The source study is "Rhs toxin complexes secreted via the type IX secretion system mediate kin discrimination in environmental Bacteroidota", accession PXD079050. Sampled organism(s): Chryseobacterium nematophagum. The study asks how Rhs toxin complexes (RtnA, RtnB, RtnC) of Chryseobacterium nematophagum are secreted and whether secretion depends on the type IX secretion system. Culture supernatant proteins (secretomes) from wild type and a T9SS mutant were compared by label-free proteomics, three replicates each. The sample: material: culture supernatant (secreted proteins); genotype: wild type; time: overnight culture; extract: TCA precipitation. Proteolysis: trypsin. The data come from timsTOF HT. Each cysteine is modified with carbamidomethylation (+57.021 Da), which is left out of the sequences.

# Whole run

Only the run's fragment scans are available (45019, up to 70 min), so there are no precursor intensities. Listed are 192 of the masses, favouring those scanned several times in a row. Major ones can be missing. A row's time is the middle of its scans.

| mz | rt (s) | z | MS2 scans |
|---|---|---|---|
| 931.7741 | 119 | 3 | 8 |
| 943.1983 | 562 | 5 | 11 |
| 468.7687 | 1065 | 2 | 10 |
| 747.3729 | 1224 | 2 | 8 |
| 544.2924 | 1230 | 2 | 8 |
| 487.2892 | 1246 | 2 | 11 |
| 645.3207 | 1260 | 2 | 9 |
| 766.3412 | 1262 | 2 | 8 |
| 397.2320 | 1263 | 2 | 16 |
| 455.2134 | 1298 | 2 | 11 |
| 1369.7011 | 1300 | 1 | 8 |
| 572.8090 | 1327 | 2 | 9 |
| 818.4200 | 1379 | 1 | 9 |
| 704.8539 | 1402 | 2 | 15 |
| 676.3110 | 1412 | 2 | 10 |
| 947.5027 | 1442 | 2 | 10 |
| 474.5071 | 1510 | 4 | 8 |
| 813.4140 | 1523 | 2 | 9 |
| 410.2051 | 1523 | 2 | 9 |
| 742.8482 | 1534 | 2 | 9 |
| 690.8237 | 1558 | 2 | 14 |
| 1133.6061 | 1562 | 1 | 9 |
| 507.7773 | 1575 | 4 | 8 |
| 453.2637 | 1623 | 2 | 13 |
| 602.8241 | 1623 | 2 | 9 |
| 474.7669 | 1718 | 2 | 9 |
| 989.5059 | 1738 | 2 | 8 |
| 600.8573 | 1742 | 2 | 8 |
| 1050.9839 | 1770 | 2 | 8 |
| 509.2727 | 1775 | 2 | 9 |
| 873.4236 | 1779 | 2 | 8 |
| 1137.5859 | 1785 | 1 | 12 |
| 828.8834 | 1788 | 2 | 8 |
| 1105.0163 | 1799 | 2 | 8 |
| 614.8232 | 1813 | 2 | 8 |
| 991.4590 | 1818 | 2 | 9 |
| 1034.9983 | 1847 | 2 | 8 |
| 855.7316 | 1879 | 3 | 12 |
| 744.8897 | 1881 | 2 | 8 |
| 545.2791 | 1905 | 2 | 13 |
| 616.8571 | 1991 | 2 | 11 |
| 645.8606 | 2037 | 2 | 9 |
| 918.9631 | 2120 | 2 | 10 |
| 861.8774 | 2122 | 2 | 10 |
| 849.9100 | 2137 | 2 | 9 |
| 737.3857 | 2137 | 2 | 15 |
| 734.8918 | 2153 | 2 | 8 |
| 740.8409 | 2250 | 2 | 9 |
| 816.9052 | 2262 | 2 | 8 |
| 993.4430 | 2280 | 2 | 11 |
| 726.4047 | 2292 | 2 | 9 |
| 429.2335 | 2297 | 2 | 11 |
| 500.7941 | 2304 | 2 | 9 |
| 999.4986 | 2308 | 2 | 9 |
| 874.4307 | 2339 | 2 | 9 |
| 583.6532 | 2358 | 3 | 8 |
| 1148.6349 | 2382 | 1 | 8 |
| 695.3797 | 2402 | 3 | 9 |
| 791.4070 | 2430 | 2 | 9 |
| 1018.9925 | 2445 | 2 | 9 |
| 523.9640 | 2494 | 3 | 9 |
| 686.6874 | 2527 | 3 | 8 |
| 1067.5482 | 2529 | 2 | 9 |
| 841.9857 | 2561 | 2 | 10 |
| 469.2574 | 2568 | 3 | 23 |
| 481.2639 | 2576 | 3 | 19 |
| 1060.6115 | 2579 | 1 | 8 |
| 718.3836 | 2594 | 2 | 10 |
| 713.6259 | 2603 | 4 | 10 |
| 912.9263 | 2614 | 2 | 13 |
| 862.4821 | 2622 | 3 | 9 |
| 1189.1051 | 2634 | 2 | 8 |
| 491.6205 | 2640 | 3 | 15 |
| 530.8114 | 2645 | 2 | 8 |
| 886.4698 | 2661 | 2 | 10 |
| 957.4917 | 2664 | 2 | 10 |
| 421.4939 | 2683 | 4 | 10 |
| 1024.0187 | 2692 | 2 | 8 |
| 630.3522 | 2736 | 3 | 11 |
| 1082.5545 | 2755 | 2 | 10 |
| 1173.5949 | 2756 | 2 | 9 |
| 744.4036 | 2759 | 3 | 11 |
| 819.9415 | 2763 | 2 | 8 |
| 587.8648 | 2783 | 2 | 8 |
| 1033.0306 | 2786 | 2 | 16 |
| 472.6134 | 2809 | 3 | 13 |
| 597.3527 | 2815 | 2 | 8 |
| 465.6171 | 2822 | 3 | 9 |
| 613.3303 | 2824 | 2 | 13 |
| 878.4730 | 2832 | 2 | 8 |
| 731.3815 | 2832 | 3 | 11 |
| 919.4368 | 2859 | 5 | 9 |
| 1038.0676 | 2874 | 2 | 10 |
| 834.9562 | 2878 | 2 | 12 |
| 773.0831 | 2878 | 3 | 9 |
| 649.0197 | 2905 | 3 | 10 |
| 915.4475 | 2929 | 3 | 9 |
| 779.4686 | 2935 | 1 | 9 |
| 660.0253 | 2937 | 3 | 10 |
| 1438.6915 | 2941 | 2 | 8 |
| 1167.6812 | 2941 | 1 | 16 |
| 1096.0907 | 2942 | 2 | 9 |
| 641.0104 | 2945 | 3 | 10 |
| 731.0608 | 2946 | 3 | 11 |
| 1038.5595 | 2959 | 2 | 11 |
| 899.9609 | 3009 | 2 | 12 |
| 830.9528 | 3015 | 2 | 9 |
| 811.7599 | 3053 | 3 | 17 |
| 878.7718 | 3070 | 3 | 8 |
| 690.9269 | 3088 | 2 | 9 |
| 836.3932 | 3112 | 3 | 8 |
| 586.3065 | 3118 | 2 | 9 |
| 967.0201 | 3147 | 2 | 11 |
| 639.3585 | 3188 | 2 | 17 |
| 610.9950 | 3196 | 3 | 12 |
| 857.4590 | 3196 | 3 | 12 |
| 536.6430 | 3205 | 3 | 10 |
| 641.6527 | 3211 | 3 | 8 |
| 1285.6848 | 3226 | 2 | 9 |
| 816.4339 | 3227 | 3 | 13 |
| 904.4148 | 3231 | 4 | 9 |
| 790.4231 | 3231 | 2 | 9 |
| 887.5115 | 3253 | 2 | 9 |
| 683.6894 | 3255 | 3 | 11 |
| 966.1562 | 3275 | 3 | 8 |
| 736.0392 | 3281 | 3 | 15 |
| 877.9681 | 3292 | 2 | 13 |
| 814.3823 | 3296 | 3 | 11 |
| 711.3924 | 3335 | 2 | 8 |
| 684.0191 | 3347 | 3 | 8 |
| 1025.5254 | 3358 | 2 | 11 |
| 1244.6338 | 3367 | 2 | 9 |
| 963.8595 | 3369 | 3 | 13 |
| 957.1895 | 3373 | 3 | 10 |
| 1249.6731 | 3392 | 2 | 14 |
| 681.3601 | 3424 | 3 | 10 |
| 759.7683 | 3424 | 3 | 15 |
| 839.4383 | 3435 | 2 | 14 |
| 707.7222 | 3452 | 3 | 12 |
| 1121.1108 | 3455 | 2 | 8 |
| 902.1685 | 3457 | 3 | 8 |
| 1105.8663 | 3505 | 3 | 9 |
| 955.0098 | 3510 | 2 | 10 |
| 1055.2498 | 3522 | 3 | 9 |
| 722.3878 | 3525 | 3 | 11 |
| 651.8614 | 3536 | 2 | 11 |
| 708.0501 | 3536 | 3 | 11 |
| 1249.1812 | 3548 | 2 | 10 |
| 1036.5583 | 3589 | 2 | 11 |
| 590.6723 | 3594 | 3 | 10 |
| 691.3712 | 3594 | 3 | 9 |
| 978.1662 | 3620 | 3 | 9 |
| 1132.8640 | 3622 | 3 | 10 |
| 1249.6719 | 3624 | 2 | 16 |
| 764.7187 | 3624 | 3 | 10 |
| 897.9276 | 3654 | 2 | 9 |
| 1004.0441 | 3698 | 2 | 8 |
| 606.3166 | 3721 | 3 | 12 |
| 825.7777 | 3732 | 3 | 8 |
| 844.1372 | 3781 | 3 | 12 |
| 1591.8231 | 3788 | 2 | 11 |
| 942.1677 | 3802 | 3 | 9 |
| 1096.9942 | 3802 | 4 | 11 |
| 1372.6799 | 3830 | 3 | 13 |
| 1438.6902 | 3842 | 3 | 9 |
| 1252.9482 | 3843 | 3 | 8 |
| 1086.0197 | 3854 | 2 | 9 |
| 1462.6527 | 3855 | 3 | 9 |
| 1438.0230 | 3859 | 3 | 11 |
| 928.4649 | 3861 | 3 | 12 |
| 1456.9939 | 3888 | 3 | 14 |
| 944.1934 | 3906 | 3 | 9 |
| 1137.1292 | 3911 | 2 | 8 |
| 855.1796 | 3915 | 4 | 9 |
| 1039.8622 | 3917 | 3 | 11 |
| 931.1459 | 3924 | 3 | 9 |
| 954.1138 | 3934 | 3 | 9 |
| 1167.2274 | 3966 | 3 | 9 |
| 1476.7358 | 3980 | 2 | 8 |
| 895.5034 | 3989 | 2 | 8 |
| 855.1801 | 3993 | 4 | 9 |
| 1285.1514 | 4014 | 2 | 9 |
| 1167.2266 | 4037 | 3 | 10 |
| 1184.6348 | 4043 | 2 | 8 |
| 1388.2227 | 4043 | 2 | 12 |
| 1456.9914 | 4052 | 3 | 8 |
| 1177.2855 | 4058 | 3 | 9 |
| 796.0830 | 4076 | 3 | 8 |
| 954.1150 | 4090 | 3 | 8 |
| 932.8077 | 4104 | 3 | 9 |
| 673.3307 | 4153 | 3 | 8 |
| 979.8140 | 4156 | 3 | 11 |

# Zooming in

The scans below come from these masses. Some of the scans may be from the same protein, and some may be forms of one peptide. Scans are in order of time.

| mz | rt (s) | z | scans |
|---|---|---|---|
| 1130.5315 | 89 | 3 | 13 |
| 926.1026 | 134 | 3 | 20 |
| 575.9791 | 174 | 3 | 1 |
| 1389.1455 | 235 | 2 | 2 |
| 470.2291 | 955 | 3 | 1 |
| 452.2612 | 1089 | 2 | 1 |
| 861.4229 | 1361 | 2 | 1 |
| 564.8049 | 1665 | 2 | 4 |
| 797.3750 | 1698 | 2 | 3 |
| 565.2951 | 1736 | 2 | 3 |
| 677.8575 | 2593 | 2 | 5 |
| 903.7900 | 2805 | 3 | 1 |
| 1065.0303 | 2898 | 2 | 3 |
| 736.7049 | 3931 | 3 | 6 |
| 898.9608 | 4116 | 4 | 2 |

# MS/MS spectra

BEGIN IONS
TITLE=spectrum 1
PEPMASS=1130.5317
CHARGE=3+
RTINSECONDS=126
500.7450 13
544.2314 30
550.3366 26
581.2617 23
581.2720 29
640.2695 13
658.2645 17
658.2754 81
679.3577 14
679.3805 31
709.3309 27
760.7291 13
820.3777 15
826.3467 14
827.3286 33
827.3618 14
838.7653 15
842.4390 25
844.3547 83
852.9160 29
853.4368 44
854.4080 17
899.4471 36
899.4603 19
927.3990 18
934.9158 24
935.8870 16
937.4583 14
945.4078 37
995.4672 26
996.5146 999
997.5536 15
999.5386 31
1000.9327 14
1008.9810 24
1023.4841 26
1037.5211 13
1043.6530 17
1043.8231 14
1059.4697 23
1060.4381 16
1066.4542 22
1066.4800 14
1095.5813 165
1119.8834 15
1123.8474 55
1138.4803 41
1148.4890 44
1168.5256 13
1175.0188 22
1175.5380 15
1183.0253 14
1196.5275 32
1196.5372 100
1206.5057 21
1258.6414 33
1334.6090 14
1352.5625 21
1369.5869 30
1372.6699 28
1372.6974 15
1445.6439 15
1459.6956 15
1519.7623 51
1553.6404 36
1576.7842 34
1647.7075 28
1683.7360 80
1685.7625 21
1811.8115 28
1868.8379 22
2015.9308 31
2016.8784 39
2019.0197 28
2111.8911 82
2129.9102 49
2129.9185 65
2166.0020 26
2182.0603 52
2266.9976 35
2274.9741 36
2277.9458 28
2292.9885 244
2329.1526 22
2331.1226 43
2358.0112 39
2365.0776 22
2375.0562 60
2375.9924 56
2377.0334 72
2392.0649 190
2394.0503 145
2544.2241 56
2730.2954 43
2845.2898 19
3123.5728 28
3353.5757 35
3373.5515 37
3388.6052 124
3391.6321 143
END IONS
Annotation: no ion series assigned
Best match: no reliable match
Part of the spectrum fits: ETQNANWTNFYSNIQGFNYVPGYEYVLR/3 at m/z 1129.86, with y4 = 550.34, b6 = 658.28, y5 = 679.38, y6 = 842.44, b7 = 844.35, y7 = 899.46, b8 = 945.41, y8 = 996.51, y9 = 1095.58, y10 = 1258.64, b11 = 1369.59, y11 = 1372.70, y12 = 1519.76, y13 = 1576.78, b14 = 1683.74, b18 = 2129.92, y18 = 2182.06, b19 = 2292.99, b20 = 2392.06, y21 = 2544.22, y22 = 2730.30

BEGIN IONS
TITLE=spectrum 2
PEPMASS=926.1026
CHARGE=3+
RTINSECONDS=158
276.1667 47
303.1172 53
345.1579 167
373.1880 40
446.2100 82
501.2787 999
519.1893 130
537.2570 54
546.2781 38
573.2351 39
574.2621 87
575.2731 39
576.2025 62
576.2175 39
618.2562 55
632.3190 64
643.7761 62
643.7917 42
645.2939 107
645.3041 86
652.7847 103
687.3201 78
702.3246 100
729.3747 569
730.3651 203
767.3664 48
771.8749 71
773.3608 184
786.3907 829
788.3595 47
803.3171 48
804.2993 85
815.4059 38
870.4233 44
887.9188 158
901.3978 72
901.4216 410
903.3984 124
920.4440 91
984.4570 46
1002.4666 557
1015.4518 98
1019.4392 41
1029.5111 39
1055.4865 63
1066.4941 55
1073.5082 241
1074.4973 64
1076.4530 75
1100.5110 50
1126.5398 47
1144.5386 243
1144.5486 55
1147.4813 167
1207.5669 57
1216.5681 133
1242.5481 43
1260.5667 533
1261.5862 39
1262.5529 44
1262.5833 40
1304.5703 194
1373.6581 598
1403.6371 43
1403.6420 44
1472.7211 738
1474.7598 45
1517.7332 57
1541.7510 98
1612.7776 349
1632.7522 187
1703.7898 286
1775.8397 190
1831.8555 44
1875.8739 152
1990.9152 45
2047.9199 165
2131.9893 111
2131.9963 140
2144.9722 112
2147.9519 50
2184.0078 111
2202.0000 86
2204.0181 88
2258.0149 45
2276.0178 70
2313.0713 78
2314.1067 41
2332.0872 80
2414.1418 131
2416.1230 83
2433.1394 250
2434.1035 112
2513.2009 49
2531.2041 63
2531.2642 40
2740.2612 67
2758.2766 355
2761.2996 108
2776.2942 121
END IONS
Annotation: y2 = 276.17, y4 = 501.28, y5 = 632.32, y6 = 729.37, y7 = 786.39, y8 = 901.42, y9 = 1002.47, y10 = 1073.51, y10^2 = 537.26, y11 = 1144.54, y12 = 1304.57, y12^2 = 652.78, y13 = 1403.64, y13^2 = 702.32, y15^2 = 815.41, y20 = 2132.00, y20^2 = 1066.49, y24^2 = 1216.57, y25 = 2531.20, b3 = 345.16, b4 = 446.21, b6 = 574.26, b7 = 645.30, b8 = 773.36, b10 = 1019.44, b11 = 1076.45, b12 = 1147.48, b13 = 1260.57, b14 = 1373.66, b15 = 1472.72, b16 = 1632.75, b17 = 1703.79, b19 = 1875.87, b20 = 1990.92, b21 = 2047.92, b22 = 2144.97, b23 = 2276.02, y9-H2O = 984.46, y10-H2O = 1055.49, y11-H2O = 1126.54, y12-H2O^2 = 643.79, y15-NH3 = 1612.78, y17-H2O^2 = 870.42, y23-H2O = 2313.07, y24-H2O = 2414.14, y24-H2O^2 = 1207.57, y25-H2O = 2513.20, b13-H2O = 1242.55, b23-H2O = 2258.01, p = 2776.29, internal LVC = 373.19
Best match: NMVTGAAQMDGAILVCAATDGPMPQTR
Est. probability: 0.99
Source protein: Elongation factor Tu (tuf, A0A3M7L765)

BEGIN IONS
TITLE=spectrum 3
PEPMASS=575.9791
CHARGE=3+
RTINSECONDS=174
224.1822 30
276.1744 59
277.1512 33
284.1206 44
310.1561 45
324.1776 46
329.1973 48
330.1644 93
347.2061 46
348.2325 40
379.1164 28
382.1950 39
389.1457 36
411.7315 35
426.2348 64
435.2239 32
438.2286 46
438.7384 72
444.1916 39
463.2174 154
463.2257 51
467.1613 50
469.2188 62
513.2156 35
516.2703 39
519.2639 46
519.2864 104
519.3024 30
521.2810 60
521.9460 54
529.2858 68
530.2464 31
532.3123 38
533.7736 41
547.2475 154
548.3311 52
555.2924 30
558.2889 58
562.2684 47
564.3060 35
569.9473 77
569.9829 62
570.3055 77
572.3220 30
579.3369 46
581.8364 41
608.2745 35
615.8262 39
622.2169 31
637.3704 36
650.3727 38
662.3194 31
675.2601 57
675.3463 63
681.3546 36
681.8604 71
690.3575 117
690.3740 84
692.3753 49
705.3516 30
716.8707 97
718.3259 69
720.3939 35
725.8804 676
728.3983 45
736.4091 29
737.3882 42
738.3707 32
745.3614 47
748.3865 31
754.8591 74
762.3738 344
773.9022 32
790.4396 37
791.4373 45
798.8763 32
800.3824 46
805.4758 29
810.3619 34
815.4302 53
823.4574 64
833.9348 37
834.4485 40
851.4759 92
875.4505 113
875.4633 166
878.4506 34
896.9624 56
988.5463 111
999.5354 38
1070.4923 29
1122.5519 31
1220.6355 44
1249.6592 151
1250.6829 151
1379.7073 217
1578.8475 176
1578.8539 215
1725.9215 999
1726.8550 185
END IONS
Annotation: y5 = 547.25, y6 = 675.35, y7 = 762.37, y8 = 875.46, y8^2 = 438.23, y9 = 988.55, y11 = 1250.68, y12 = 1379.71, y12^2 = 690.36, y13^2 = 725.88, y14 = 1578.85, b2 = 276.17, b3 = 347.21, b6 = 738.37, b7 = 851.48, b7^2 = 426.23, y7-NH3 = 745.36, y12-H2O^2 = 681.35, y12-NH3^2 = 681.86, y13-H2O^2 = 716.87, b3-H2O = 329.20, b5-NH3 = 558.29, b7-NH3 = 834.45, b10-NH3^2 = 581.84, p-H2O^3 = 569.98, p-NH3^3 = 570.31, p = 1725.92, internal AEVY = 463.22
Best match: FKAEVYILSKEEGGR
Est. probability: 0.99
Source protein: Elongation factor Tu (tuf, A0A3M7L765)

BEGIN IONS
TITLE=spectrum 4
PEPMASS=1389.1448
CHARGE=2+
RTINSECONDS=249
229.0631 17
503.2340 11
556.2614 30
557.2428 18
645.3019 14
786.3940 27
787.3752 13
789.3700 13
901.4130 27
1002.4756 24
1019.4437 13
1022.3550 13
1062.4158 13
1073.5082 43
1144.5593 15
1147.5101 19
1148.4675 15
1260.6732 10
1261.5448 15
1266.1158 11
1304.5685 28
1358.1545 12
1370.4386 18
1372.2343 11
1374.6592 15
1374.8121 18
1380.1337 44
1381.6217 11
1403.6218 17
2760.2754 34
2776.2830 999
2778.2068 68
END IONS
Relative to scan 2, the neutral mass is about 0.99 Da heavier. Recurring here: that scan's b7, y7, y8, y9, y10, y11, y12 and y13. Moved by the same mass: scan 2's b12 to 1148.47, b13 to 1261.54, b14 to 1374.66.
Annotation: y7 = 786.39, y8 = 901.41, y9 = 1002.48, y10 = 1073.51, y11 = 1144.56, y12 = 1304.57, y13 = 1403.62, b5 = 503.23, b7 = 645.30, b12 = 1148.47, b13 = 1261.54, b14 = 1374.66, b2-NH3 = 229.06, b6-H2O = 556.26, b6-NH3 = 557.24, p-H2O^2 = 1380.13
Best match: NMVTGAAQ(deam)MDGAILVCAATDGPMPQTR
Est. probability: 0.65
Close rivals: NMVTGAAQMDGAILVCAATDGPMPQTR picked at isotope +1 (confidence 0.05)
The 1 Da shift has two readings: isotope or deamidation.
Source protein: Elongation factor Tu (tuf, A0A3M7L765), if the peptide is right

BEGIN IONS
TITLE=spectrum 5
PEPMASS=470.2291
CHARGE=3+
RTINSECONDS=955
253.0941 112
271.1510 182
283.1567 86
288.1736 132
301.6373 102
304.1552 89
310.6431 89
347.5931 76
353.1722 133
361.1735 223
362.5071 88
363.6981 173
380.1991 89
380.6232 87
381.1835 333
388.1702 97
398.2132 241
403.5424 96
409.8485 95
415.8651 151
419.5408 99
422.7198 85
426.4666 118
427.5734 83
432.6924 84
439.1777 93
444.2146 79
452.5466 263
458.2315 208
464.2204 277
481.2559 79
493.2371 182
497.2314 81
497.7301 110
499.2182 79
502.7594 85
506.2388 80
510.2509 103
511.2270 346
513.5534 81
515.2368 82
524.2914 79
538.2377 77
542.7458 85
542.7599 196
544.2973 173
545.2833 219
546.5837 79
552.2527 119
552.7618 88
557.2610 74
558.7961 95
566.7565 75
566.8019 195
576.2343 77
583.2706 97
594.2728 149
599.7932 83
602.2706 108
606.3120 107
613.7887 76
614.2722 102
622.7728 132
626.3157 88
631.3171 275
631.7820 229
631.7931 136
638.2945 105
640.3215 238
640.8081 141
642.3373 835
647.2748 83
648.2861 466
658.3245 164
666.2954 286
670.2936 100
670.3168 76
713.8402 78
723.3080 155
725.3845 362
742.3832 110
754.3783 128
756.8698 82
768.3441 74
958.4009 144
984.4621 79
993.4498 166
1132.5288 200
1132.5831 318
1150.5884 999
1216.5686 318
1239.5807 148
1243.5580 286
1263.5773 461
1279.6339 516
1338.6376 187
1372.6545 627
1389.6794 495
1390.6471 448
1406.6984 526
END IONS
Annotation: y3 = 398.21, y4 = 545.28, y5 = 642.34, y10 = 1150.59, y11 = 1279.63, y11^2 = 640.32, b6 = 666.30, b9^2 = 506.24, b11^2 = 631.78, y3-NH3 = 381.18, y6-H2O = 725.38, y10-H2O = 1132.58, y11-H2O^2 = 631.32, b5-H2O = 511.23, b6-H2O = 648.29, b9-H2O = 993.45, b9-H2O^2 = 497.23, b9-NH3^2 = 497.73, p-H2O^3 = 464.22, internal GGR = 271.15
Best match: EEGGRHTPFHNK
Est. probability: 0.99
Source protein: Elongation factor Tu (tuf, A0A3M7L765)

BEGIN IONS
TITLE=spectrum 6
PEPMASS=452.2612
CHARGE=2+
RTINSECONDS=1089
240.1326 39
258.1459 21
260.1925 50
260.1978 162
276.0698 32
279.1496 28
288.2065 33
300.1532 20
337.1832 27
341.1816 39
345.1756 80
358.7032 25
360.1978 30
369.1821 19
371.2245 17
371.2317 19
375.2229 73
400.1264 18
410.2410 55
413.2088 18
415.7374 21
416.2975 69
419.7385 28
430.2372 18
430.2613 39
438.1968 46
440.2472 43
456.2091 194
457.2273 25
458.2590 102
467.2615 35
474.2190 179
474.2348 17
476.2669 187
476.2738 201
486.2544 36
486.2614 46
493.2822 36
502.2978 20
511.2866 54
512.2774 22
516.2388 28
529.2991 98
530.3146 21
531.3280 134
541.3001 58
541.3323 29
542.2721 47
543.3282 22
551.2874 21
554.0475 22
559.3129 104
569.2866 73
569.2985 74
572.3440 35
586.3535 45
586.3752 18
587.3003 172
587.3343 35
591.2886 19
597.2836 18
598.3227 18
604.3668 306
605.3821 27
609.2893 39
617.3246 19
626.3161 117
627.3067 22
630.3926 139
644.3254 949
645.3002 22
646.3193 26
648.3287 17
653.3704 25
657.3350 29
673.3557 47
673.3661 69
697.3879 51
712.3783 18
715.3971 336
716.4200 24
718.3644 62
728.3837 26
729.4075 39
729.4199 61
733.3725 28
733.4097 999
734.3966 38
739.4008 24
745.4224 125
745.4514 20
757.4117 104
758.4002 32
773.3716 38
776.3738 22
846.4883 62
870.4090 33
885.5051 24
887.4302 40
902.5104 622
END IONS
Annotation: y2 = 260.20, y3 = 375.22, y4 = 476.27, y5 = 604.37, y6 = 733.41, y7 = 846.49, b3 = 300.15, b5 = 529.30, b6 = 644.33, b7 = 757.41, y4-H2O = 458.26, y5-H2O = 586.35, y5-NH3 = 587.33, y6-H2O = 715.40, b4-H2O = 410.24, b5-H2O = 511.29, b5-NH3 = 512.28, b6-H2O = 626.32, b6-NH3 = 627.31, b7-H2O = 739.40, a7 = 729.42, internal EK-H2O = 240.13, internal EK = 258.15, internal KTD = 345.18, internal IEK = 371.23, internal EKTD = 474.22
Best match: GIEKTDIK
Est. probability: 0.99
Source protein: Elongation factor Tu (tuf, A0A3M7L765)

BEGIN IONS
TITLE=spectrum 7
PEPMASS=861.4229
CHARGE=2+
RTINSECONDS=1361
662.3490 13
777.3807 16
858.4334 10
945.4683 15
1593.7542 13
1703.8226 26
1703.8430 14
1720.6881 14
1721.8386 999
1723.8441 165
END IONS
Annotation: y7 = 858.43, y8 = 945.47, y14 = 1593.75, b6 = 662.35, b7 = 777.38, p = 1721.84
Best match: KDFSAIDSAPEEKER
Est. probability: 0.90
Source protein: Elongation factor Tu (tuf, A0A3M7L765)

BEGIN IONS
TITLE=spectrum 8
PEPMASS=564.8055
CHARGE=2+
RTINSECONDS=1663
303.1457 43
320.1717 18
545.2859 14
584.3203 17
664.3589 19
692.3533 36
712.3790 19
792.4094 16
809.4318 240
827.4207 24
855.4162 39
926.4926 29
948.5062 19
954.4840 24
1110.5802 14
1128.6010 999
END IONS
Annotation: y4 = 584.32, y5 = 712.38, y6 = 809.43, b2 = 320.17, b4 = 545.29, b5 = 692.35, b6 = 855.42, b7 = 954.48, y6-NH3 = 792.41, y7-NH3 = 948.51, b2-NH3 = 303.15, a5 = 664.36, a6 = 827.42, a7 = 926.49, p = 1128.60
Best match: YRPQFYVR
Est. probability: 0.99
Source protein: Elongation factor Tu (tuf, A0A3M7L765)

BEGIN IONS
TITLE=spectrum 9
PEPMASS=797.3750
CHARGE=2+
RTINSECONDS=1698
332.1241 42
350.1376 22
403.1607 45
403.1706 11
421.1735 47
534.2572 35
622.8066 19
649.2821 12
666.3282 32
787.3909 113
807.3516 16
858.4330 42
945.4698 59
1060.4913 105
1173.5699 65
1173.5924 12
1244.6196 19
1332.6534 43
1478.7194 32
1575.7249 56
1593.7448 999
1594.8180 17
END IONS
Compared with scan 7, the neutral mass is about 128.10 Da lighter. The peaks in common include scan 7's y7 and y8. Shifted by that mass: that scan's b6 to 534.26 (b5 here), b7 to 649.28 (b6 here).
Annotation: y6 = 787.39, y7 = 858.43, y8 = 945.47, y9 = 1060.49, y10 = 1173.57, y11 = 1244.62, y11^2 = 622.81, y12^2 = 666.33, y13 = 1478.72, b3 = 350.14, b4 = 421.17, b5 = 534.26, b6 = 649.28, b8 = 807.35, b3-H2O = 332.12, b4-H2O = 403.16, p = 1593.74
Best match: DFSAIDSAPEEKER
Est. probability: 0.99
Source protein: Elongation factor Tu (tuf, A0A3M7L765)

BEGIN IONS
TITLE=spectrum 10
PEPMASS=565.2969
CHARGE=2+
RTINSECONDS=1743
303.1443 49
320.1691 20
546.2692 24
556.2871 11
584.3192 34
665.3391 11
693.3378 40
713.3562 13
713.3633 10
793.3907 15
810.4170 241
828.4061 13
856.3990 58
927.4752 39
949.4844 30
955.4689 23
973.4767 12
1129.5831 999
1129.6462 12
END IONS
Against scan 8, the neutral mass is about 0.98 Da heavier. Shared peaks include that scan's b2 and y4. Shifted by that mass: that scan's b4 to 546.27, b5 to 693.34, b6 to 856.40, b7 to 955.47, y5 to 713.36.
Annotation: y4 = 584.32, y5 = 713.36, y6 = 810.42, b2 = 320.17, b4 = 546.27, b5 = 693.34, b6 = 856.40, b7 = 955.47, y6-NH3 = 793.39, y7-NH3 = 949.48, b2-NH3 = 303.14, a5 = 665.34, a6 = 828.41, a7 = 927.48, p-H2O^2 = 556.29, p = 1129.58
Best match: YRPQ(deam)FYVR
Est. probability: 0.99
Source protein: Elongation factor Tu (tuf, A0A3M7L765)

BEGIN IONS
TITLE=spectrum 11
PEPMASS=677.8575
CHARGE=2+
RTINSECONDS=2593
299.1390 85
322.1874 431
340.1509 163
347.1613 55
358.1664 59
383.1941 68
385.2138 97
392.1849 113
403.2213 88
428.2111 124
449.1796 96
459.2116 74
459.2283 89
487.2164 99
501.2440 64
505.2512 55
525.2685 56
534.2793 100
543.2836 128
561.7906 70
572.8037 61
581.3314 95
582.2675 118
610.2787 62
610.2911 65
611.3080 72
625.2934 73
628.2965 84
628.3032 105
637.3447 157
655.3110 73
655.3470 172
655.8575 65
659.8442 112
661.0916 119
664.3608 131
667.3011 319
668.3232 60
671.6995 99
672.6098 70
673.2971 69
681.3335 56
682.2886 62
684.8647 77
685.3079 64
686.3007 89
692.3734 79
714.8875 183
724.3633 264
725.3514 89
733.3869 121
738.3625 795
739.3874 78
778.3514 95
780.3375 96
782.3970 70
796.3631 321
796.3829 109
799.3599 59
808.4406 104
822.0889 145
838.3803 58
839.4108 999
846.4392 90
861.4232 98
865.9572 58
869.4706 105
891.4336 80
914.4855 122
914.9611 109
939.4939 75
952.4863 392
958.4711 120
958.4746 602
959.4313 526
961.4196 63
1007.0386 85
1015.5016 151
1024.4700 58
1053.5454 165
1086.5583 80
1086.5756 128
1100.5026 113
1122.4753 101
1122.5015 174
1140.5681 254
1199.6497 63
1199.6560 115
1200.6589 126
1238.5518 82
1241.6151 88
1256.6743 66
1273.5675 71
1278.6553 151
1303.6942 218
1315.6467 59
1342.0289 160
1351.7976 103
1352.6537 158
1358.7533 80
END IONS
Annotation: y2 = 322.19, y4 = 582.27, y5 = 681.33, y6 = 738.36, y7 = 839.41, y8 = 952.49, y9 = 1053.55, y10 = 1140.57, y11 = 1241.62, b4 = 403.22, y10-H2O^2 = 561.79, b4-H2O = 385.21, b10-H2O = 1015.50
Best match: LTSTITGVEMFR
Est. probability: 0.99
Source protein: Elongation factor Tu (tuf, A0A3M7L765)

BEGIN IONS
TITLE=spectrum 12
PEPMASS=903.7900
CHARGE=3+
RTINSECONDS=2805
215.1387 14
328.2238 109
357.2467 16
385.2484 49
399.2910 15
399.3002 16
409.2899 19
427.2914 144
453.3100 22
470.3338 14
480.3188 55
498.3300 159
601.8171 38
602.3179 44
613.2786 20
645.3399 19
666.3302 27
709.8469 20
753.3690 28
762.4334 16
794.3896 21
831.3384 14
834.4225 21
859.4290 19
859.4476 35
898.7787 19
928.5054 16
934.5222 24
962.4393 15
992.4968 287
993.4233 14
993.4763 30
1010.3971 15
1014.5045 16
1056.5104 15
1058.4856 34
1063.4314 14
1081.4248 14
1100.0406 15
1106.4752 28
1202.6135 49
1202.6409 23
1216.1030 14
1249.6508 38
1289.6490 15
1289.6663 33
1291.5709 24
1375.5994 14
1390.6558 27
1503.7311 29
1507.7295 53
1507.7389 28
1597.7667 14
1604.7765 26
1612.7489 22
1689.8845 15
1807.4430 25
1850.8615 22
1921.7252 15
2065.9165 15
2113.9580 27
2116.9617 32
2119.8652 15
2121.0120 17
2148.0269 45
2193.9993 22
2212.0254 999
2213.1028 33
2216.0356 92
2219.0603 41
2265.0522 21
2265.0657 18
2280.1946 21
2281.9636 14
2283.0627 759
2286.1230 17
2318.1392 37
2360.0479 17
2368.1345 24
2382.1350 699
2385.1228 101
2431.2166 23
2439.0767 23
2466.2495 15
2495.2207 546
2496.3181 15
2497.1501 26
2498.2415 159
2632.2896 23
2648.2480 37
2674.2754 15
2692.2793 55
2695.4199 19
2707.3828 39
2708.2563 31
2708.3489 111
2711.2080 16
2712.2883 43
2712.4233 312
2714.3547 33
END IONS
Annotation: y5 = 666.33, y6 = 794.39, y8 = 992.50, y10 = 1202.61, y10^2 = 601.82, y11 = 1289.67, y11^2 = 645.34, y13 = 1612.75, y15 = 1850.86, y18 = 2212.03, y19 = 2283.06, y20 = 2382.14, y21 = 2495.22, b2 = 215.14, b3 = 328.22, b4 = 427.29, b5 = 498.33, b13 = 1507.73, b14 = 1604.78, b15^2 = 859.43, y18-CH4SO = 2148.03, y18-H2O = 2194.00, y19-CH4SO = 2219.06, y19-H2O = 2265.05, y20-CH4SO = 2318.14, y21-CH4SO = 2431.22, b5-H2O = 480.32, a4 = 399.30, a5 = 470.33, y10^2+i = 602.32
Best match: TLIVAPYTTHCYSPLPTQCLM(ox)VK
Est. probability: 0.75

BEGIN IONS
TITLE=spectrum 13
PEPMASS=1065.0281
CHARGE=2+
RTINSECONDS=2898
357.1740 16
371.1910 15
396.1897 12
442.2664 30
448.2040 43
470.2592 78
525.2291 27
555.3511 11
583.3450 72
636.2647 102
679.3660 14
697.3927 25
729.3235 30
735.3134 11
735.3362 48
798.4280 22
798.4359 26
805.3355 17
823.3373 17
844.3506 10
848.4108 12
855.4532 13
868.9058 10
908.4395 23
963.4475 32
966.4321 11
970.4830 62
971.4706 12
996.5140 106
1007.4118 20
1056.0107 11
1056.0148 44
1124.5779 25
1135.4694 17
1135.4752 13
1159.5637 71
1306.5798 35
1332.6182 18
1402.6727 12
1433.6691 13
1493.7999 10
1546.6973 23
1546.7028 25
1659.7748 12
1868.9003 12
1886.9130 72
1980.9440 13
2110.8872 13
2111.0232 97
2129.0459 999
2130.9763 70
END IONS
Annotation: y4 = 448.20, y6 = 636.26, y7 = 735.34, y8 = 848.41, y9 = 963.45, y11 = 1159.56, y15 = 1546.70, y16 = 1659.77, y18^2 = 908.44, y19 = 1886.91, b4 = 371.19, b5 = 470.26, b6 = 583.35, b7 = 697.39, b8 = 798.44, b9 = 855.45, b10 = 970.48, b15 = 1493.80, y19-H2O = 1868.90, b7-H2O = 679.37, a5 = 442.27, a6 = 555.35, p-H2O^2 = 1056.01, p = 2129.05, internal EAGV = 357.17
Best match: IEAGVINTGDPVDIVGMGDEK
Est. probability: 0.99
Source protein: Elongation factor Tu (tuf, A0A3M7L765)

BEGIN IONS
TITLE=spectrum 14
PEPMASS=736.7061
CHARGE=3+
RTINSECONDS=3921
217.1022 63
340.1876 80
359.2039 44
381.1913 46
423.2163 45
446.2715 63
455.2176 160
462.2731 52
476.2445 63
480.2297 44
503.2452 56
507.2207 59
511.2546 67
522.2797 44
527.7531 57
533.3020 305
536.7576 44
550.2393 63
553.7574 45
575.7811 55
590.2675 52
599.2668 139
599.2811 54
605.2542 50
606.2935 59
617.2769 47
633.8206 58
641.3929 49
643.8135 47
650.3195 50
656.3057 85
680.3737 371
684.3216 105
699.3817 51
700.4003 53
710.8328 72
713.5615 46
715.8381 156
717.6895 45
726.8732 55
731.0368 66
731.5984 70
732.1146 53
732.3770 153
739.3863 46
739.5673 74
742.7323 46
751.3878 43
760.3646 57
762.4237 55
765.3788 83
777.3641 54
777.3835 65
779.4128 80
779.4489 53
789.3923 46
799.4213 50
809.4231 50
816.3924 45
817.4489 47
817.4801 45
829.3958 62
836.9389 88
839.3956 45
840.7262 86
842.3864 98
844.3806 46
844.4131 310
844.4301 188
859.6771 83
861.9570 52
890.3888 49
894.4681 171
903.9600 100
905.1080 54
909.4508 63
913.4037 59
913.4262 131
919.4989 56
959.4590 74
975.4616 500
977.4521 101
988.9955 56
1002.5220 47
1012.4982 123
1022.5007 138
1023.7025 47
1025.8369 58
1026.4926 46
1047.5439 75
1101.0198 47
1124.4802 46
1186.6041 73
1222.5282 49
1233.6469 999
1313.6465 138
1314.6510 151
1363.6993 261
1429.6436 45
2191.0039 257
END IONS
Annotation: y4 = 446.27, y5 = 533.30, y6 = 680.37, y7 = 779.45, y8 = 894.47, y11 = 1233.65, y13^2 = 739.39, b7 = 844.41, b8 = 975.46, b9^2 = 536.76, b11 = 1314.65, b12 = 1429.64, b17^2 = 989.00, y7-NH3 = 762.42, y9-H2O^2 = 503.25, b9-H2O^2 = 527.75, b14-H2O^2 = 829.40, p-NH3^3 = 731.04, internal PIE = 340.19
Best match: DQDKPFLMPIEDVFSITGR
Est. probability: 0.99
Source protein: Elongation factor Tu (tuf, A0A3M7L765)
Apparently also in the isolation window: GTGTVENHGNVMVAGTSTDSFK/3 at m/z 737.01, with y6 = 684.32, y8 = 842.39, y9 = 913.43, y10 = 1012.50

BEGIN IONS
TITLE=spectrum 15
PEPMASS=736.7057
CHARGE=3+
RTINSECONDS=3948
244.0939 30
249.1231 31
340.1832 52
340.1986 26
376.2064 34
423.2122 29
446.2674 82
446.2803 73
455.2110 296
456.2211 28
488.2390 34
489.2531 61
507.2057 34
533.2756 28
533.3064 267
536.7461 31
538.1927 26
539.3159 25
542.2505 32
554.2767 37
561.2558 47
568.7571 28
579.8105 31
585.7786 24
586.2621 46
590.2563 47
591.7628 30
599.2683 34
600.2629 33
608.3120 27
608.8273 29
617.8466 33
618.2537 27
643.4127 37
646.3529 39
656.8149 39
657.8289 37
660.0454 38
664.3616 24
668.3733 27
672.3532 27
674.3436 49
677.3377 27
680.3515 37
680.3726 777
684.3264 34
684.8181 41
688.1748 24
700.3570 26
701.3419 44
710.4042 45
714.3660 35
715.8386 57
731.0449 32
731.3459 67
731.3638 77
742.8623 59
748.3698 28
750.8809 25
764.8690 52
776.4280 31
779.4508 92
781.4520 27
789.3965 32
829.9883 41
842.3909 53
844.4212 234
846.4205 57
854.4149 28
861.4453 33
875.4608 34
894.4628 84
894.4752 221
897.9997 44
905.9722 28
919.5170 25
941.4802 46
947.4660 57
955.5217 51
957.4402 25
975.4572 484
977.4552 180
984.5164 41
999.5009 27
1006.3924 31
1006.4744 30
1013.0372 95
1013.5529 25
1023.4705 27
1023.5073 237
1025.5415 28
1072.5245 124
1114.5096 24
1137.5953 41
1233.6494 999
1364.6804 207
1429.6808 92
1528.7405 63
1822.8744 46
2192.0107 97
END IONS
The same precursor as scan 14 and at about the same time. The peaks in common include scan 14's b7, b8, y4, y5, y6, y7, y8 and y11.
Annotation: y4 = 446.27, y5 = 533.31, y6 = 680.37, y7 = 779.45, y8 = 894.46, y9 = 1023.51, y11 = 1233.65, y12 = 1364.68, y15^2 = 861.45, b2 = 244.09, b6 = 731.35, b7 = 844.42, b8 = 975.46, b8^2 = 488.24, b9 = 1072.52, b11^2 = 657.83, b12 = 1429.68, b13 = 1528.74, b13^2 = 764.87, y9-NH3 = 1006.47, y11-H2O^2 = 608.31, y12-NH3^2 = 674.34, b8-H2O = 957.44, a8 = 947.47, internal PIED = 455.21, internal PFLM = 489.25
Best match: DQDKPFLMPIEDVFSITGR
Est. probability: 0.99
Source protein: Elongation factor Tu (tuf, A0A3M7L765)

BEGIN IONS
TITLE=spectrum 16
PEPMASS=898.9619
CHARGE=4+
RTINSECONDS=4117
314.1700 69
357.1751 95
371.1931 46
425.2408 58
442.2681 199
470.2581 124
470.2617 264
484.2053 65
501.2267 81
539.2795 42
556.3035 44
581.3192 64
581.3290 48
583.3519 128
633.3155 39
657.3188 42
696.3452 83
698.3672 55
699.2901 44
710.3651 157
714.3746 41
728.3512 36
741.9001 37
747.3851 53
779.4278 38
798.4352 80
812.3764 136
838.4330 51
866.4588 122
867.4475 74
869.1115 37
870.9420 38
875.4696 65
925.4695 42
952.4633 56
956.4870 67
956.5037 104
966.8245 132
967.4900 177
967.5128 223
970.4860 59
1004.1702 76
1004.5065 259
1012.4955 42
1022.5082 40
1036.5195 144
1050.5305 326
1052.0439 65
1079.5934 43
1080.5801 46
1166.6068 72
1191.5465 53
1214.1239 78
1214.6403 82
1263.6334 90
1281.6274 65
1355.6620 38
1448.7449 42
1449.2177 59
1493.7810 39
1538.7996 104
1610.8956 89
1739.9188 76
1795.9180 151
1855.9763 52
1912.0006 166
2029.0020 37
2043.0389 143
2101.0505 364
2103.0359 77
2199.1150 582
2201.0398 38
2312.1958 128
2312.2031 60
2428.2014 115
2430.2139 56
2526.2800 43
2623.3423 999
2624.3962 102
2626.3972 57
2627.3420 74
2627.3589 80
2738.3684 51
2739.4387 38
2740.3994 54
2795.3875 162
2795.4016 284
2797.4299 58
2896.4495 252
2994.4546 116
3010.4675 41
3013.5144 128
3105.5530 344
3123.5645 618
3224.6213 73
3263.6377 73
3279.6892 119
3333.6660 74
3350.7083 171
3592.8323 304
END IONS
Compared with scan 13, the neutral mass is about 1463.78 Da heavier. Shared peaks include scan 13's b4, b5, b6, b8, b10 and b15. Moved by the same mass: scan 13's y4 to 1912.00 (y17 here), y7 to 2199.12 (y20 here), y8 to 2312.20 (y21 here), y11 to 2623.34 (y24 here), y15 to 3010.47 (y28 here).
Annotation: y4 = 581.32, y5 = 710.37, y7 = 866.46, y8 = 967.51, y9 = 1080.58, y13^2 = 741.90, y14 = 1610.90, y15 = 1739.92, y17 = 1912.00, y17^2 = 956.50, y18 = 2043.04, y19^2 = 1050.53, y20 = 2199.12, y21 = 2312.20, y22^2 = 1214.12, y23 = 2526.28, y23^2 = 1263.63, y24 = 2623.34, y25 = 2738.37, y26 = 2795.40, y27 = 2896.45, y27^2 = 1448.74, y28 = 3010.47, y28^3 = 1004.17, y29 = 3123.56, y31 = 3279.69, y32 = 3350.71, b3 = 314.17, b4 = 371.19, b5 = 470.26, b6 = 583.35, b8 = 798.44, b10 = 970.49, b12 = 1166.61, b13 = 1281.63, b15 = 1493.78, y29-H2O = 3105.55, y32-NH3 = 3333.67, b9-NH3 = 838.43, b10-H2O = 952.46, b27-NH3^2 = 1355.66, b30-H2O = 2994.45, a5 = 442.27, p = 3592.83, internal EAGV = 357.18, internal PVDI = 425.24, internal PVDIVG = 581.33, y28^3+i = 1004.51
Best match: IEAGVINTGDPVDIVGMGDEKLTSTITGVEMFRK
Est. probability: 0.99
Source protein: Elongation factor Tu (tuf, A0A3M7L765)

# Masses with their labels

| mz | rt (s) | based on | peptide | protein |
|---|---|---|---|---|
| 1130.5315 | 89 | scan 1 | unassigned | - |
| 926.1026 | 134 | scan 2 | NMVTGAAQMDGAILVCAATDGPMPQTR | tuf |
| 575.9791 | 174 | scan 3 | FKAEVYILSKEEGGR | tuf |
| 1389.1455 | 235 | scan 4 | NMVTGAAQ(deam)MDGAILVCAATDGPMPQTR (uncertain) | tuf, if the peptide is right |
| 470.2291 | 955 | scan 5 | EEGGRHTPFHNK | tuf |
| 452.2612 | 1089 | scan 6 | GIEKTDIK | tuf |
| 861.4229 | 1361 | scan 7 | KDFSAIDSAPEEKER | tuf |
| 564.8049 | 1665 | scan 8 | YRPQFYVR | tuf |
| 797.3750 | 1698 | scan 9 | DFSAIDSAPEEKER | tuf |
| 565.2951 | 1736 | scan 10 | YRPQ(deam)FYVR | tuf |
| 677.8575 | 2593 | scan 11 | LTSTITGVEMFR | tuf |
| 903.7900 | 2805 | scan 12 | TLIVAPYTTHCYSPLPTQCLM(ox)VK (uncertain) | - |
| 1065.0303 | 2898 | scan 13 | IEAGVINTGDPVDIVGMGDEK | tuf |
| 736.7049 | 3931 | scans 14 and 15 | DQDKPFLMPIEDVFSITGR | tuf |
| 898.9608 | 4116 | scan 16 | IEAGVINTGDPVDIVGMGDEKLTSTITGVEMFRK | tuf |

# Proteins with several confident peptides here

- Scans 2, 3, 5, 6, 7, 8, 9, 10, 11, 13, 14, 15 and 16: 11 peptides of Elongation factor Tu (tuf, A0A3M7L765). These scans cover residues 45-59, 91-117, 206-224, 232-265, 282-289 and 306-335 of its 395 residues. Scan 4 may belong here too.